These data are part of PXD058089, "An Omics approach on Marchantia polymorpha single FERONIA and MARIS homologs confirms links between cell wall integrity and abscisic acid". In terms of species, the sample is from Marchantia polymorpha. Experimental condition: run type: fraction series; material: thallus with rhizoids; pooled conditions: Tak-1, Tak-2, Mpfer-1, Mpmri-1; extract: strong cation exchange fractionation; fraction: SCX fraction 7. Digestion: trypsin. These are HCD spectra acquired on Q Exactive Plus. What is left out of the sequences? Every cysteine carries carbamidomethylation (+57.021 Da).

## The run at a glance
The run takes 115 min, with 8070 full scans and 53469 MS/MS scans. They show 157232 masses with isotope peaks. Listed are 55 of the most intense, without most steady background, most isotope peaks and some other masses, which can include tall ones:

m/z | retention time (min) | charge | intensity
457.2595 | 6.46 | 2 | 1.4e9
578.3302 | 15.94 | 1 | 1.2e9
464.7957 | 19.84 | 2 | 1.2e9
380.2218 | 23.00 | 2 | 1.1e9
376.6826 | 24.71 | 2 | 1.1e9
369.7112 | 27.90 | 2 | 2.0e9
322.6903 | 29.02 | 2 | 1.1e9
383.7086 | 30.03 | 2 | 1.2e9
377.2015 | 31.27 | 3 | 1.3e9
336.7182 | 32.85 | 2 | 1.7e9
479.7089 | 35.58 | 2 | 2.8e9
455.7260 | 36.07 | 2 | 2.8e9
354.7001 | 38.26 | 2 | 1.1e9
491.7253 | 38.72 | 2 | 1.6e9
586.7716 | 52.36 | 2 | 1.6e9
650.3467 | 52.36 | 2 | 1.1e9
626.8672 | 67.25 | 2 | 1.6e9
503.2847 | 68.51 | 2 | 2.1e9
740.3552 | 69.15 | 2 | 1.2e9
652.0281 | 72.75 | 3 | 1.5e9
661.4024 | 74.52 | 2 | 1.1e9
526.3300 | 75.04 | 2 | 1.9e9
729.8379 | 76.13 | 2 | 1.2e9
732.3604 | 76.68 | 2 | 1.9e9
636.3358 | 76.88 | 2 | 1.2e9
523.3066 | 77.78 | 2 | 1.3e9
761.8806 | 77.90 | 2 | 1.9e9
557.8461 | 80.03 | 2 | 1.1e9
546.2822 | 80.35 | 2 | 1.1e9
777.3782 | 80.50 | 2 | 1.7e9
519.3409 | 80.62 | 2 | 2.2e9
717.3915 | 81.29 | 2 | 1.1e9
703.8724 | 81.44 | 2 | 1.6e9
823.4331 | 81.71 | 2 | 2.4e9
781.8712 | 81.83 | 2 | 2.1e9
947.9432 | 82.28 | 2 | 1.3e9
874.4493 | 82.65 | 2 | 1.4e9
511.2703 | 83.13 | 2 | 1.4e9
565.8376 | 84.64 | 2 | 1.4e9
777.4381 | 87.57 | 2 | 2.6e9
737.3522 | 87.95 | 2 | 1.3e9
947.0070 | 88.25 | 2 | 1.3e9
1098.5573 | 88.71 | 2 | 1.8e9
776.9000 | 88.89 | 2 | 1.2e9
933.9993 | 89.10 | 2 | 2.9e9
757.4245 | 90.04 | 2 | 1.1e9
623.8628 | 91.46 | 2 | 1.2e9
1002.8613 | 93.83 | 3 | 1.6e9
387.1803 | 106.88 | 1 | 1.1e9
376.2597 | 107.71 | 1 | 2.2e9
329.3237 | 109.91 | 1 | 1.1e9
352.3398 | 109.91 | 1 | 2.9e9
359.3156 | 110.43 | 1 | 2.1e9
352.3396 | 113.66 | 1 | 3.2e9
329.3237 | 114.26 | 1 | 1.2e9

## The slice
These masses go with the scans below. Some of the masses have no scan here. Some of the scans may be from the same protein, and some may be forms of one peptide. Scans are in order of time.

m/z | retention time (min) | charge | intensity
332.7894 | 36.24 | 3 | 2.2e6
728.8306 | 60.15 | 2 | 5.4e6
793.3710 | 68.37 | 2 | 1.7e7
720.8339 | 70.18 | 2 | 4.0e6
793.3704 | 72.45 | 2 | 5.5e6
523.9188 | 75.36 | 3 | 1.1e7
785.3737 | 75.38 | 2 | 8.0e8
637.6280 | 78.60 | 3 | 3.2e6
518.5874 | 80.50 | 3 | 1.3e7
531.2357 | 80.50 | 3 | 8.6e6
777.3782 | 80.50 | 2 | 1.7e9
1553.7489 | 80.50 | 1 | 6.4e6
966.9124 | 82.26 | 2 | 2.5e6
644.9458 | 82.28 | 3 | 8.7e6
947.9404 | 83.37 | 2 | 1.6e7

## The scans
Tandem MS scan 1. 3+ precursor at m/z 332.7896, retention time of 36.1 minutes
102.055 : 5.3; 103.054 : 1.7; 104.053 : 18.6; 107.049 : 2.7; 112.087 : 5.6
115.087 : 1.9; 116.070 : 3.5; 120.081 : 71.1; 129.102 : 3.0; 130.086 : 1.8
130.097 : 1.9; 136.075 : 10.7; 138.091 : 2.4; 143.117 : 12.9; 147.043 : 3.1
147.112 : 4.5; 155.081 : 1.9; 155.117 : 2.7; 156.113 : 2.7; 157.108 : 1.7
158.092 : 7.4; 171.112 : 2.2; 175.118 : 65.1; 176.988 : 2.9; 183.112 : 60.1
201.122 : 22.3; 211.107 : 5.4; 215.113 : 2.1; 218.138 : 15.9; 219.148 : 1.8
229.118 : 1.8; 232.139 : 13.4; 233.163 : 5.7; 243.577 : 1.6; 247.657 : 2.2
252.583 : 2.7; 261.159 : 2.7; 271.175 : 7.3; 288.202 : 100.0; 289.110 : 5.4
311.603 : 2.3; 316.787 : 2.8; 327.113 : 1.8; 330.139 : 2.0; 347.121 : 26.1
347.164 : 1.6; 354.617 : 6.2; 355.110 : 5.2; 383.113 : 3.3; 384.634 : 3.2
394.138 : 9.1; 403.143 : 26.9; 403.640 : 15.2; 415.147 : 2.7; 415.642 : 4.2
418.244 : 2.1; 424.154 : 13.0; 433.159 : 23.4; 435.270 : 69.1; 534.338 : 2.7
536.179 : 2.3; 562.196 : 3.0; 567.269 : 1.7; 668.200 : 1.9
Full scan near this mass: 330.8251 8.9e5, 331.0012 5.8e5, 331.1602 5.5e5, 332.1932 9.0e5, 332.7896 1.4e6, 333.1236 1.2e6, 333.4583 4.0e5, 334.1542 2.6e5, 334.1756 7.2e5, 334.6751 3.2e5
Top candidate: MPGYYDGR + a calcium ion in place of two protons (+37.947 Da) (site open) - 0.90
From: Ribulose bisphosphate carboxylase small subunit domain-containing protein (Mp_4g06040, A0AAF6B6U5)
Interpreted peaks:
imm. M 104.05
imm. R-NH3 112.09
imm. Y 136.08
y1-H2O 157.11
y1-NH3 158.09
y1 175.12
y2-NH3 215.11
y2 232.14
y7+++ 289.11
precursor-NH3+++ 327.11
y5-H2O++ 347.12
y6++ 384.63
y7-H2O++ 424.15
y7++ 433.16

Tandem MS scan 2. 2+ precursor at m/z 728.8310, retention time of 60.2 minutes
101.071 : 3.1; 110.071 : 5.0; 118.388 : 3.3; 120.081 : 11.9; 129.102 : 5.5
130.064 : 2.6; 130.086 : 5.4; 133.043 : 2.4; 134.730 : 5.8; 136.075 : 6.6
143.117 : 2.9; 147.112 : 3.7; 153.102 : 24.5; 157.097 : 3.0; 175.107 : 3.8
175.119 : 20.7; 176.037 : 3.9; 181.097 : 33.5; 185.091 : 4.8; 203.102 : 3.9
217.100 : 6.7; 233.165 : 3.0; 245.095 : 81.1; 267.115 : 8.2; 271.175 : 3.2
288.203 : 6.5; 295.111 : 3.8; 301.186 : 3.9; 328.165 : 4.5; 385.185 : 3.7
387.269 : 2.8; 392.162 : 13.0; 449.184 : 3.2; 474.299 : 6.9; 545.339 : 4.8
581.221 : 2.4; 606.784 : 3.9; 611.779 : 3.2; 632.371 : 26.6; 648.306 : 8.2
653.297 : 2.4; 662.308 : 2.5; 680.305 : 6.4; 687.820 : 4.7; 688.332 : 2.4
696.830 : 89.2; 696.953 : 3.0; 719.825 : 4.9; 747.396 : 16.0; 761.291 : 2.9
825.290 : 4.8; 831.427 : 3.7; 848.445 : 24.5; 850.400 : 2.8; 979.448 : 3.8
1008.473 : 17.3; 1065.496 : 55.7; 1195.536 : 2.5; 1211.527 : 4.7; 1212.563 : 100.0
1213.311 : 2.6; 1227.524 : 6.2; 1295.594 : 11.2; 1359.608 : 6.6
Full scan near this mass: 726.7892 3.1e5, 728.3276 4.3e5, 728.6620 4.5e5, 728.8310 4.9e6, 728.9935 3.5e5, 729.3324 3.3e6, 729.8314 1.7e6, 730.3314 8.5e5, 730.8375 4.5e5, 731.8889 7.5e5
Top candidate: PM[+15.9949]FGCTDSASVLR - 0.99
From: Ribulose bisphosphate carboxylase small subunit domain-containing protein (Mp_4g06040, A0AAF6B6U5)
Interpreted peaks:
imm. F 120.08
imm. C(cam) 133.04
y1 175.12
b2-CH4SO 181.10
a2 217.10
b2 245.10
int M[+15.9949]F-CO 267.12
y2-NH3 271.18
y2 288.20
int M[+15.9949]F 295.11
b3-CH4SO 328.17
b4-CH4SO 385.19
y3 387.27
b3 392.16
b4 449.18
y4 474.30
y5 545.34
y11++ 606.78
y6 632.37
y12-CH4SO++ 648.31
y12++ 680.31
precursor-CH4SO++ 696.83
precursor-H2O++ 719.83
y7 747.40
b7-CH4SO 761.29
b7 825.29
y8-NH3 831.43
y8 848.45
y9 1008.47
y10 1065.50
y11-NH3 1195.54
y11 1212.56
y12-CH4SO 1295.59
y12 1359.61

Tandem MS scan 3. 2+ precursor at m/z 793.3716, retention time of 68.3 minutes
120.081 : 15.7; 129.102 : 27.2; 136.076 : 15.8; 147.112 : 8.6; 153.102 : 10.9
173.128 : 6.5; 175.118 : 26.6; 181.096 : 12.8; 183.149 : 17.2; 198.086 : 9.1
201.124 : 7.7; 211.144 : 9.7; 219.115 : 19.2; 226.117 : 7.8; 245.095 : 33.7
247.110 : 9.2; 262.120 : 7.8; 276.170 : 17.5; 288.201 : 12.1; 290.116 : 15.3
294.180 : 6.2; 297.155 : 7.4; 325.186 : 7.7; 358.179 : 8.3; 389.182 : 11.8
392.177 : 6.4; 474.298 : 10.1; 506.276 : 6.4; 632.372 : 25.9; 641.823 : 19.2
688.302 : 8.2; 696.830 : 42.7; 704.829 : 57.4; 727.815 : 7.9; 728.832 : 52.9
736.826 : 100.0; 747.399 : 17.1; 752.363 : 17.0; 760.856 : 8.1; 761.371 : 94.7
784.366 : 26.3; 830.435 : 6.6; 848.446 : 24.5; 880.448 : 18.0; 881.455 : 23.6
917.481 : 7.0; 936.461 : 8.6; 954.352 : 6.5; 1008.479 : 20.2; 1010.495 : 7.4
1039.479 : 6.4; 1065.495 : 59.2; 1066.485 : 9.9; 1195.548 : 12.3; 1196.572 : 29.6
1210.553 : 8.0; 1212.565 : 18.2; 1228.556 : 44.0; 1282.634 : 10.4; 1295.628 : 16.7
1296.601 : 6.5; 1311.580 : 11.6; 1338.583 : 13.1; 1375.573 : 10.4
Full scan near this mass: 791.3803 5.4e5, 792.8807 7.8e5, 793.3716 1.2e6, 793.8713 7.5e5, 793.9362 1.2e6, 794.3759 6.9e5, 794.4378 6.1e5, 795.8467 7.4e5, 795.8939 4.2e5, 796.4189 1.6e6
Compared with scan 2, the neutral mass is about 129.08 Da heavier. Recurring here: that scan's y2, y4, y6, y7, y8, y9, y10 and y11. Shifted by that mass: scan 2's b7 to 954.35 (b8 here).
Top candidate: LPM[+31.9898]FGCTDSASVLR - 0.90
From: Ribulose bisphosphate carboxylase small subunit domain-containing protein (Mp_4g06040, A0AAF6B6U5)
Interpreted peaks:
imm. F 120.08
y1 175.12
a2 183.15
b2 211.14
y2 288.20
y4 474.30
y6 632.37
y12++ 688.30
y13-H2O++ 727.82
y13++ 736.83
y7 747.40
precursor-H2O++ 784.37
y8-H2O 830.44
y8 848.45
b8 954.35
y9 1008.48
y10 1065.50
y11-NH3 1195.55
y11 1212.57

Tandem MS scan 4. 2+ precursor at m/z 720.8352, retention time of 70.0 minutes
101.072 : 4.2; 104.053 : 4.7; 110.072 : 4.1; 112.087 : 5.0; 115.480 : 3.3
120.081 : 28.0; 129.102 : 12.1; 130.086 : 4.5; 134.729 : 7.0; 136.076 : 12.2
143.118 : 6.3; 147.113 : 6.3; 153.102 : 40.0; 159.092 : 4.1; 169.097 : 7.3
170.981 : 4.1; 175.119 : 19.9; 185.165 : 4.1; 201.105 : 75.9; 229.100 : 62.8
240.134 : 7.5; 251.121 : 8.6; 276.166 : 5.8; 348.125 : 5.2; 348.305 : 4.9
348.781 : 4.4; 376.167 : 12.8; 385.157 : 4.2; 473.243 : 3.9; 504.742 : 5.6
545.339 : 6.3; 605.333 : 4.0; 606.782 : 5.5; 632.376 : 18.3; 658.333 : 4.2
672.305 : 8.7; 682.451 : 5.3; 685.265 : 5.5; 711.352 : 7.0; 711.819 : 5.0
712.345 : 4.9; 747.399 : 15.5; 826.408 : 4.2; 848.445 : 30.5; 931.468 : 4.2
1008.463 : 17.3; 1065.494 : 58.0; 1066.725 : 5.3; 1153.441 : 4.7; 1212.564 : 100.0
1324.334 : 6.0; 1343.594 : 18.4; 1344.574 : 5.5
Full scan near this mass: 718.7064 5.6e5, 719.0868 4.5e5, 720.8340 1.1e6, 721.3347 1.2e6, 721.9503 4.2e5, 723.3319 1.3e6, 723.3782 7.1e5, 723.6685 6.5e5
Compared with scan 2, the neutral mass is about 15.99 Da lighter. Shared peaks include that scan's y5, y6, y7, y8, y9, y10, y11 and y11++. Shifted by that mass, divided by the ion's charge: scan 2's b2 to 229.10, b3 to 376.17, y12 to 1343.59, y12++ to 672.31.
Top candidate: PMFGCTDSASVLR - 0.99
From: Ribulose bisphosphate carboxylase small subunit domain-containing protein (Mp_4g06040, A0AAF6B6U5)
Interpreted peaks:
imm. M 104.05
imm. R-NH3 112.09
imm. F 120.08
y1 175.12
a2 201.11
b2 229.10
b3 376.17
y9++ 504.74
y5 545.34
y11++ 606.78
y6 632.38
y12++ 672.31
precursor-H2O++ 711.82
y7 747.40
y8 848.45
y9 1008.46
y10 1065.49
y11 1212.56
y12 1343.59

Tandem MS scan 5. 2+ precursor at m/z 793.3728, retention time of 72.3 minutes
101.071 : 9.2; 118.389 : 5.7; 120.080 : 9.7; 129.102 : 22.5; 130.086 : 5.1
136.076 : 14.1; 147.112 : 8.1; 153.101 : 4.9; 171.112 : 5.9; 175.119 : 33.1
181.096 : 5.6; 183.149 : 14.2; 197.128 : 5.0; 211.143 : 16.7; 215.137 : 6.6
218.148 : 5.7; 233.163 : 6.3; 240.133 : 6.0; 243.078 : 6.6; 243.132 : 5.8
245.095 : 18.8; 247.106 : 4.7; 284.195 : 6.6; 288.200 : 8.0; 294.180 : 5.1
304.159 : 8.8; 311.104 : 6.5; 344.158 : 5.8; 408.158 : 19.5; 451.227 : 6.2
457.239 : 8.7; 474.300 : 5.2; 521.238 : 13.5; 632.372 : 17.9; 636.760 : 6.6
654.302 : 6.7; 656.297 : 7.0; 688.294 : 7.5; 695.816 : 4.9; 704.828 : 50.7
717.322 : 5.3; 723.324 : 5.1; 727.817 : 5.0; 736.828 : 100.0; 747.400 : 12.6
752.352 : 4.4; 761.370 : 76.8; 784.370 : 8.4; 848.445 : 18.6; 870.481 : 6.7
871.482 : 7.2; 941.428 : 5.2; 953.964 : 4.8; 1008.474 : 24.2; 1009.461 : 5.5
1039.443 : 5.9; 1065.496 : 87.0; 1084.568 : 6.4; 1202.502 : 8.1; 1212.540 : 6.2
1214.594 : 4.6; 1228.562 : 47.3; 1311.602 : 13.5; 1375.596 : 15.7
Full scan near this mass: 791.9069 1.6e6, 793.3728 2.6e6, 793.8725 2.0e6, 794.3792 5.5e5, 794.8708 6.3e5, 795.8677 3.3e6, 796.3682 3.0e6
The same precursor as scan 3, but 4 min later. Recurring here: scan 3's y4, y6, y7, y8, y9, y10, y12++ and y13++.
Top candidate: LPM[+31.9898]FGCTDSASVLR - 0.85; or anything else - 0.15
From: Ribulose bisphosphate carboxylase small subunit domain-containing protein (Mp_4g06040, A0AAF6B6U5)
Interpreted peaks:
imm. F 120.08
y1 175.12
a2 183.15
b2 211.14
y2 288.20
int M[+31.9898]F 311.10
int PM[+31.9898]F 408.16
y4 474.30
b4 521.24
y6 632.37
y12++ 688.29
y13-H2O++ 727.82
y13++ 736.83
y7 747.40
precursor-H2O++ 784.37
y8 848.45
y9 1008.47
y10 1065.50
y12 1375.60

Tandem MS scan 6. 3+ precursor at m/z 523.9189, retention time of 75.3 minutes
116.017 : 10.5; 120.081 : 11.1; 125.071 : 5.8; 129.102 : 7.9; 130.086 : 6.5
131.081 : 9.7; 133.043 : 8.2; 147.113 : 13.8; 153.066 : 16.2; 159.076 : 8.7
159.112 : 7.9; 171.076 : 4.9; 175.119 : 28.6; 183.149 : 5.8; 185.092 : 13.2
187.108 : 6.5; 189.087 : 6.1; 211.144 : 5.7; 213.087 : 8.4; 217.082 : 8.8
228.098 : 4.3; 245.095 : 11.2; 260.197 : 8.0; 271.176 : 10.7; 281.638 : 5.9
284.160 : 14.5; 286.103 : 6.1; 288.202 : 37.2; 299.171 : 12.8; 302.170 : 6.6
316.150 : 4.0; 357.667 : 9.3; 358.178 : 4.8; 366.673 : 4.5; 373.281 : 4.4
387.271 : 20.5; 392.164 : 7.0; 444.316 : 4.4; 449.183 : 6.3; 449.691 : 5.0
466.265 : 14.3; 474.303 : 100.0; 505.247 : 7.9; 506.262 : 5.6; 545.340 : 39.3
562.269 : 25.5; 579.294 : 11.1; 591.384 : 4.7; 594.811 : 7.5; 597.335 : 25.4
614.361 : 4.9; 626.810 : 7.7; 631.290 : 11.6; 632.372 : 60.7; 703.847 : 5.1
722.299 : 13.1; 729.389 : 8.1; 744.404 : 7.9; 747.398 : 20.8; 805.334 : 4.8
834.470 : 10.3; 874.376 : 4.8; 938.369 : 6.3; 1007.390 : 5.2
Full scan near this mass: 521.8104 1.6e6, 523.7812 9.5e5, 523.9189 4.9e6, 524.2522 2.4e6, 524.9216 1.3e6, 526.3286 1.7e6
Compared with scan 2, the neutral mass is about 113.09 Da heavier. The peaks in common include scan 2's y1, y2, y3, y4, y5, y6 and y7. Moved by the same mass: that scan's b2 to 358.18 (b3 here), b3 to 505.25 (b4 here), b4 to 562.27 (b5 here), b7 to 938.37 (b8 here).
Top candidate: LPM[+15.9949]FGCTDSASVLR - 0.98
From: Ribulose bisphosphate carboxylase small subunit domain-containing protein (Mp_4g06040, A0AAF6B6U5)
Interpreted peaks:
imm. F 120.08
int SA-CO 131.08
imm. C(cam) 133.04
int SA 159.08
int SV-CO 159.11
y1 175.12
a2 183.15
int SV 187.11
int TD-CO 189.09
b2 211.14
int TD 217.08
int PM[+15.9949] 245.10
y2-NH3 271.18
y2 288.20
b3 358.18
y3 387.27
int PM[+15.9949]F 392.16
int PM[+15.9949]FG 449.18
y4 474.30
b4 505.25
y5 545.34
b5 562.27
y6-H2O 614.36
y6 632.37
b6 722.30
y7-H2O 729.39
y7 747.40
b7-H2O 805.33
b8-CH4SO 874.38
b8 938.37
b9-H2O 1007.39

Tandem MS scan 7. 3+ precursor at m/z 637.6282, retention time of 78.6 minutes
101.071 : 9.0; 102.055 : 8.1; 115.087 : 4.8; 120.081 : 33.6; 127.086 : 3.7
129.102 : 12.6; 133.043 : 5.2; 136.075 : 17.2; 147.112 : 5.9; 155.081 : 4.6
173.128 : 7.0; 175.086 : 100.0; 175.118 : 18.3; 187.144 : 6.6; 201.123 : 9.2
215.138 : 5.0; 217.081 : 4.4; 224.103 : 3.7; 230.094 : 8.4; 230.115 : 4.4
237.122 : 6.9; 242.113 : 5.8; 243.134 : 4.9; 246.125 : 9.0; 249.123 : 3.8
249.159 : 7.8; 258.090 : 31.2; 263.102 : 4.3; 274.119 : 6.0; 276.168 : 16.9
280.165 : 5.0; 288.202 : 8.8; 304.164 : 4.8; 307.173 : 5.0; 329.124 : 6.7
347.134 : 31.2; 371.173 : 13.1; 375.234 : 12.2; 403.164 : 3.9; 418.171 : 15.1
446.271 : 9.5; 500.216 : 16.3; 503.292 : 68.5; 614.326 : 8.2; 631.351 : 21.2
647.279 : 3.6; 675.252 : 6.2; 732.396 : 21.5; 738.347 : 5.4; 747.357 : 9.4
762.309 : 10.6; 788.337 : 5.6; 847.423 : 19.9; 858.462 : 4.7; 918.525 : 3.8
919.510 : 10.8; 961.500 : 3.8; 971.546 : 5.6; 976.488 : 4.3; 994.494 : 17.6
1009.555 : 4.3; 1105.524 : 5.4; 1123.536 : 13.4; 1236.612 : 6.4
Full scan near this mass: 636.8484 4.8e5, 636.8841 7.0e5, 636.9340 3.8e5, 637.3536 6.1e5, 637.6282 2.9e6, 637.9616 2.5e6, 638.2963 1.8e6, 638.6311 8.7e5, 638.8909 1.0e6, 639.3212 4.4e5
Top candidate: SGW[+15.9949]APCIEFDTQGAVTR - 0.70; or anything else - 0.30
From: Ribulose bisphosphate carboxylase small subunit domain-containing protein (Mp_4g06040, A0AAF6B6U5), if the peptide is right
Interpreted peaks:
imm. Q 101.07
imm. E 102.06
imm. F 120.08
imm. C(cam) 133.04
int VT-CO 173.13
y1 175.12
int VT 201.12
int IE-CO 215.14
int DT 217.08
int PC-CO 230.09
int TQ 230.12
int IE 243.13
int W[+15.9949]A-CO 246.13
int PC 258.09
int FD 263.10
int W[+15.9949]A 274.12
y2 276.17
y6-H2O++ 307.17
b3-H2O 329.12
b3 347.13
int W[+15.9949]AP 371.17
y3 375.23
int CIE 403.16
b4 418.17
y4 446.27
int PCIE 500.22
y5 503.29
y6-NH3 614.33
y6 631.35
b6 675.25
y7 732.40
y13-H2O++ 738.35
y13++ 747.36
int PCIEFD 762.31
b7 788.34
y8 847.42
y9-H2O 976.49
y9 994.49
y10-H2O 1105.52
y10 1123.54
y11 1236.61

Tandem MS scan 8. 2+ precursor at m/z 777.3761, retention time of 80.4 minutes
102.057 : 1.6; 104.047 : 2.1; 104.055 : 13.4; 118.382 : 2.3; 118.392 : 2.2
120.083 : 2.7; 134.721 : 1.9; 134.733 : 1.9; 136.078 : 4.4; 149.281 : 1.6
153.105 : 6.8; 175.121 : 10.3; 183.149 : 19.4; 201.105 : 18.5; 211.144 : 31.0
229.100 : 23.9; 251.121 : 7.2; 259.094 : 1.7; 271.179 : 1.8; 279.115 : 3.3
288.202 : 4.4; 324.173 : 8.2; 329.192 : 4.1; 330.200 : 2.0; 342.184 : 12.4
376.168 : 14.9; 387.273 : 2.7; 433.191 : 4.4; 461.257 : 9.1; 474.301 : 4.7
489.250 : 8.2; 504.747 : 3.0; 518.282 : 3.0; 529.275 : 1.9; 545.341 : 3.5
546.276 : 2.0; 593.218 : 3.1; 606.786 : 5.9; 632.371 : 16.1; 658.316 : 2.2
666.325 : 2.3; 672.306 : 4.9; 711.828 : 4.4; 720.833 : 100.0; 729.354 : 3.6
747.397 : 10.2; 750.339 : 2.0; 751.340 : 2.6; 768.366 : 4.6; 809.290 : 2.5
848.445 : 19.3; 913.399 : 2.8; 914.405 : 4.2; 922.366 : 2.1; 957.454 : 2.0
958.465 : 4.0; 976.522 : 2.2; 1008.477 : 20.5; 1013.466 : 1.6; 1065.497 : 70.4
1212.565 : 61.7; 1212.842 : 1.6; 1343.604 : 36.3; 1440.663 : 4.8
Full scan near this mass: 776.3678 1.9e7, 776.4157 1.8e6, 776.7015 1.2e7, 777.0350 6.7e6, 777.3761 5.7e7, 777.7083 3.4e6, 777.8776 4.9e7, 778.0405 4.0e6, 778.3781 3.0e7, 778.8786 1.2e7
Compared with scan 6, this peptide measures about 16.00 Da lighter. The peaks in common include scan 6's b2, y1, y2, y3, y4, y5, y6 and y7. Shifted by that mass: scan 6's b3 to 342.18, b4 to 489.25, b5 to 546.28.
Top candidate: LPMFGCTDSASVLR - 0.99
From: Ribulose bisphosphate carboxylase small subunit domain-containing protein (Mp_4g06040, A0AAF6B6U5)
Interpreted peaks:
y1 175.12
a2 183.15
int PM-CO 201.11
b2 211.14
int PM 229.10
int MF-CO 251.12
y2-NH3 271.18
int MF 279.12
y2 288.20
b3-H2O 324.17
b3 342.18
int PMF 376.17
y3 387.27
int PMFG 433.19
a4 461.26
y4 474.30
b4 489.25
y9++ 504.75
a5 518.28
y5 545.34
b5 546.28
int PMFGC 593.22
y11++ 606.79
y6 632.37
y12++ 672.31
y13-H2O++ 711.83
y13++ 720.83
y7 747.40
precursor-H2O++ 768.37
y8 848.45
y9 1008.48
y10 1065.50
y11 1212.57
y12 1343.60
y13 1440.66

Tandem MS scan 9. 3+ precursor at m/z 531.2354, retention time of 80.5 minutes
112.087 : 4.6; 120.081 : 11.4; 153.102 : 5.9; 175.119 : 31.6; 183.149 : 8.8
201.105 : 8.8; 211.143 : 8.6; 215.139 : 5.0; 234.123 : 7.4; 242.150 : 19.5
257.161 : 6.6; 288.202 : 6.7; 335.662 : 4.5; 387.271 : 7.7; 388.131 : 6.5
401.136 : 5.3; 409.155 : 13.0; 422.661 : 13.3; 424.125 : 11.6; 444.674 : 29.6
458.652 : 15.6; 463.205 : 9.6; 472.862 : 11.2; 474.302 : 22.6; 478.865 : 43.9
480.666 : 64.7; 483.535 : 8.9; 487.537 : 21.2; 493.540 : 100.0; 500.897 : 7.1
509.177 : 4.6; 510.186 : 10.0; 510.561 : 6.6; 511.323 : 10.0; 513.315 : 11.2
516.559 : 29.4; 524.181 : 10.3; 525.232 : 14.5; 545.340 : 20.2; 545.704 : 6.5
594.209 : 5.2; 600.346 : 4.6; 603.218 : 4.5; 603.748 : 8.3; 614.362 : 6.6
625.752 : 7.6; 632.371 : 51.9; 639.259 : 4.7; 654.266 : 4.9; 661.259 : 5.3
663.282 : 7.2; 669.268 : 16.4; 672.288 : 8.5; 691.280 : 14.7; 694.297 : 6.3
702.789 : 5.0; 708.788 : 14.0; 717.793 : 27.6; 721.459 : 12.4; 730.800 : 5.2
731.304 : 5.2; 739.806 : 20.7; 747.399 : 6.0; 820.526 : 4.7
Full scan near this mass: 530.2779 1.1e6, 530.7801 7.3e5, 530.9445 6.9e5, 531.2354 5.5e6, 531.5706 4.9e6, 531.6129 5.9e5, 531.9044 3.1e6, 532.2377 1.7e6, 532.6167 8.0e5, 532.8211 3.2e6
Compared with scan 8, the neutral mass is about 37.95 Da heavier. The peaks in common include that scan's b2, y1, y2, y3, y4, y5 and y6. Shifted by that mass, divided by the ion's charge: scan 8's y12++ to 691.28, y13++ to 739.81.
Top candidate: LPMFGCTDSASVLR with a calcium ion in place of two protons (+37.947 Da) (unlocalised) - 0.90
From: Ribulose bisphosphate carboxylase small subunit domain-containing protein (Mp_4g06040, A0AAF6B6U5)
Interpreted peaks:
imm. R-NH3 112.09
imm. F 120.08
y1 175.12
a2 183.15
b2 211.14
y2 288.20
y3 387.27
y4 474.30
y13+++ 493.54
precursor-H2O+++ 525.23
y5 545.34
y6-H2O 614.36
y6 632.37
y12++ 691.28
y13-H2O++ 730.80
y13-H2O++ iso1 731.30
y13++ 739.81

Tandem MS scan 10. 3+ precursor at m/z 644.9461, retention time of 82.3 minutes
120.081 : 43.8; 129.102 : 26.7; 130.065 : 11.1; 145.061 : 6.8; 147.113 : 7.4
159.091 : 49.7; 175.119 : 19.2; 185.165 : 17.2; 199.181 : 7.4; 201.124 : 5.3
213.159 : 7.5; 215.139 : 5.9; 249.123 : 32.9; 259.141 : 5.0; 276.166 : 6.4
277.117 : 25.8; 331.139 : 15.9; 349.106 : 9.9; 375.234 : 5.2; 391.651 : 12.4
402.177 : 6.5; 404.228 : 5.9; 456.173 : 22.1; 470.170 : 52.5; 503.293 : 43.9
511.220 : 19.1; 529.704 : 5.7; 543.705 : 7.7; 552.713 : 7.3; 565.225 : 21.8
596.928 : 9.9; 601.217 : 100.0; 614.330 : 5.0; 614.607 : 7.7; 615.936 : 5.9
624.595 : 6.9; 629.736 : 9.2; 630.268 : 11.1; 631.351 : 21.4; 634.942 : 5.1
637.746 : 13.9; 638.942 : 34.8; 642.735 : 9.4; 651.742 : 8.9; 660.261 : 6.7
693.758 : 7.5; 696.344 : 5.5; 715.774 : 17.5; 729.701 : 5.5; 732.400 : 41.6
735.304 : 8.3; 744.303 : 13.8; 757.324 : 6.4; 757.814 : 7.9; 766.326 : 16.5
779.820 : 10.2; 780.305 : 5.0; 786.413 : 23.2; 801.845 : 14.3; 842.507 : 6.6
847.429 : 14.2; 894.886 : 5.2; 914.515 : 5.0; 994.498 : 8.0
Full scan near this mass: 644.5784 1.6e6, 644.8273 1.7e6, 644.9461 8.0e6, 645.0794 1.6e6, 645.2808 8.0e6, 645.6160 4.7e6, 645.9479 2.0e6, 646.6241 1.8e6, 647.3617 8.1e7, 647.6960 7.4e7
Top candidate: SGWAPCIEFDTQGAVTR plus a calcium ion in place of two protons (+37.947 Da), site not determined - 0.90
From: Ribulose bisphosphate carboxylase small subunit domain-containing protein (Mp_4g06040, A0AAF6B6U5)
Interpreted peaks:
imm. F 120.08
b2 145.06
imm. W 159.09
y1 175.12
y2-NH3 259.14
y2 276.17
b3 331.14
y3 375.23
b4 402.18
y5 503.29
y15+++ 596.93
y6-NH3 614.33
y16+++ 615.94
y6 631.35
precursor-H2O+++ 638.94
y7 732.40
y13-H2O++ 757.32
y13-NH3++ 757.81
y13++ 766.33
y14++ 801.85
y8 847.43
y15++ 894.89
y9 994.50

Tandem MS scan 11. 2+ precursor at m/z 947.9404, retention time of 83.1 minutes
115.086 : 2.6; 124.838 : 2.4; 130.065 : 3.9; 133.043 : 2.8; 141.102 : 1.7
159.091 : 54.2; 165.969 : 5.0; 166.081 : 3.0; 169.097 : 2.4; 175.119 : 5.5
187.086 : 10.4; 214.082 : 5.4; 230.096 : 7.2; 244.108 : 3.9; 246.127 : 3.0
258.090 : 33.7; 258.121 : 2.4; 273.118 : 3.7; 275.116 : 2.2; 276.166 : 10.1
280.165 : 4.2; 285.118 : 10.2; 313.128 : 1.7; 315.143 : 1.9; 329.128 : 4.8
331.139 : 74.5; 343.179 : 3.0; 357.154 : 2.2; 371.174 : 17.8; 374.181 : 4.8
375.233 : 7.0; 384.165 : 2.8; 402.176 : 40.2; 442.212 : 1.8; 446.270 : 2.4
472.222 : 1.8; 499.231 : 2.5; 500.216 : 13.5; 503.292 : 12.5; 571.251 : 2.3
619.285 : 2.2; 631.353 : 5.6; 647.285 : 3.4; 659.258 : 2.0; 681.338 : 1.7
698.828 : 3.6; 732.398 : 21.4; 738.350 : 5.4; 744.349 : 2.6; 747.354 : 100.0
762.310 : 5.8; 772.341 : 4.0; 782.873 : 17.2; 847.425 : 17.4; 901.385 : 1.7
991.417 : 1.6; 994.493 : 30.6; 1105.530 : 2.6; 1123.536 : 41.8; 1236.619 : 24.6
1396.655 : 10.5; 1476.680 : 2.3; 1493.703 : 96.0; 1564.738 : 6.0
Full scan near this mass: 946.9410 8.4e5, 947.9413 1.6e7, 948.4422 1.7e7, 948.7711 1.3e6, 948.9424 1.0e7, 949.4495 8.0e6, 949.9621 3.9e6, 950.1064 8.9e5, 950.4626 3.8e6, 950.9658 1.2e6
Against scan 10, the neutral mass is about 37.95 Da lighter. Recurring here: scan 10's y1, y2, y3, y5, y6, y7, y8 and y9. Shifted by that mass, divided by the ion's charge: that scan's y13++ to 747.35, y14++ to 782.87.
Top candidate: SGWAPCIEFDTQGAVTR - 0.99
From: Ribulose bisphosphate carboxylase small subunit domain-containing protein (Mp_4g06040, A0AAF6B6U5)
Interpreted peaks:
imm. C(cam) 133.04
int AP-CO 141.10
imm. W 159.09
int AP 169.10
y1 175.12
int PC-CO 230.10
int GW 244.11
int PC 258.09
int WA 258.12
y2 276.17
b3-H2O 313.13
int GWA 315.14
int APC 329.13
b3 331.14
int PCI 371.17
a4 374.18
y3 375.23
b4-H2O 384.17
b4 402.18
int APCI 442.21
y4 446.27
b5 499.23
int PCIE 500.22
y5 503.29
y6 631.35
int PCIEF 647.29
b6 659.26
y12++ 698.83
y7 732.40
y13-H2O++ 738.35
a7 744.35
y13++ 747.35
int PCIEFD 762.31
b7 772.34
y14++ 782.87
y8 847.43
b8 901.39
y9 994.49
y10-H2O 1105.53
y10 1123.54
y11 1236.62
y12 1396.66
y13-NH3 1476.68
y13 1493.70
y14 1564.74

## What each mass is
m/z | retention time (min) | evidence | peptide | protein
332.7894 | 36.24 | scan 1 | MPGYYDGR and a calcium ion in place of two protons (+37.947 Da), position not fixed by the fragments | Ribulose bisphosphate carboxylase small subunit domain-containing protein (A0AAF6B6U5)
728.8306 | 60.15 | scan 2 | PM[+15.9949]FGCTDSASVLR | Ribulose bisphosphate carboxylase small subunit domain-containing protein (A0AAF6B6U5)
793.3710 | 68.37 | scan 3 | LPM[+31.9898]FGCTDSASVLR | Ribulose bisphosphate carboxylase small subunit domain-containing protein (A0AAF6B6U5)
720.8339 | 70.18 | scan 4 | PMFGCTDSASVLR | Ribulose bisphosphate carboxylase small subunit domain-containing protein (A0AAF6B6U5)
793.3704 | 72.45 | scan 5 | LPM[+31.9898]FGCTDSASVLR | Ribulose bisphosphate carboxylase small subunit domain-containing protein (A0AAF6B6U5)
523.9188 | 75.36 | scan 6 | LPM[+15.9949]FGCTDSASVLR | Ribulose bisphosphate carboxylase small subunit domain-containing protein (A0AAF6B6U5)
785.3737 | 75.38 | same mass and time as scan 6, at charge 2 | LPM[+15.9949]FGCTDSASVLR | Ribulose bisphosphate carboxylase small subunit domain-containing protein (A0AAF6B6U5)
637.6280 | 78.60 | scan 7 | SGW[+15.9949]APCIEFDTQGAVTR (uncertain) | Ribulose bisphosphate carboxylase small subunit domain-containing protein (A0AAF6B6U5), if the peptide is right
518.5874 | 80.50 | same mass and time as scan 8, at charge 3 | LPMFGCTDSASVLR | Ribulose bisphosphate carboxylase small subunit domain-containing protein (A0AAF6B6U5)
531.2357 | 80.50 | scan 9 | LPMFGCTDSASVLR and a calcium ion in place of two protons (+37.947 Da), position not fixed by the fragments | Ribulose bisphosphate carboxylase small subunit domain-containing protein (A0AAF6B6U5)
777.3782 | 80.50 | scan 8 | LPMFGCTDSASVLR | Ribulose bisphosphate carboxylase small subunit domain-containing protein (A0AAF6B6U5)
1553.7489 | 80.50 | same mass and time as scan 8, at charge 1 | LPMFGCTDSASVLR | Ribulose bisphosphate carboxylase small subunit domain-containing protein (A0AAF6B6U5)
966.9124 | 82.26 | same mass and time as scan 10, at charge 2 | SGWAPCIEFDTQGAVTR plus a calcium ion in place of two protons (+37.947 Da), site not determined | Ribulose bisphosphate carboxylase small subunit domain-containing protein (A0AAF6B6U5)
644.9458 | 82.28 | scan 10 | SGWAPCIEFDTQGAVTR with a calcium ion in place of two protons (+37.947 Da); the site is not settled | Ribulose bisphosphate carboxylase small subunit domain-containing protein (A0AAF6B6U5)
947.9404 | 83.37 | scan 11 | SGWAPCIEFDTQGAVTR | Ribulose bisphosphate carboxylase small subunit domain-containing protein (A0AAF6B6U5)

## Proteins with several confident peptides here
- Scans 1, 2, 3, 4, 5, 6, 8, 9, 10 and 11: 4 peptides of Ribulose bisphosphate carboxylase small subunit domain-containing protein (Mp_4g06040, A0AAF6B6U5). These scans cover residues 95-111, 116-123 and 130-143 of its 248 residues. Scan 7 may belong here too.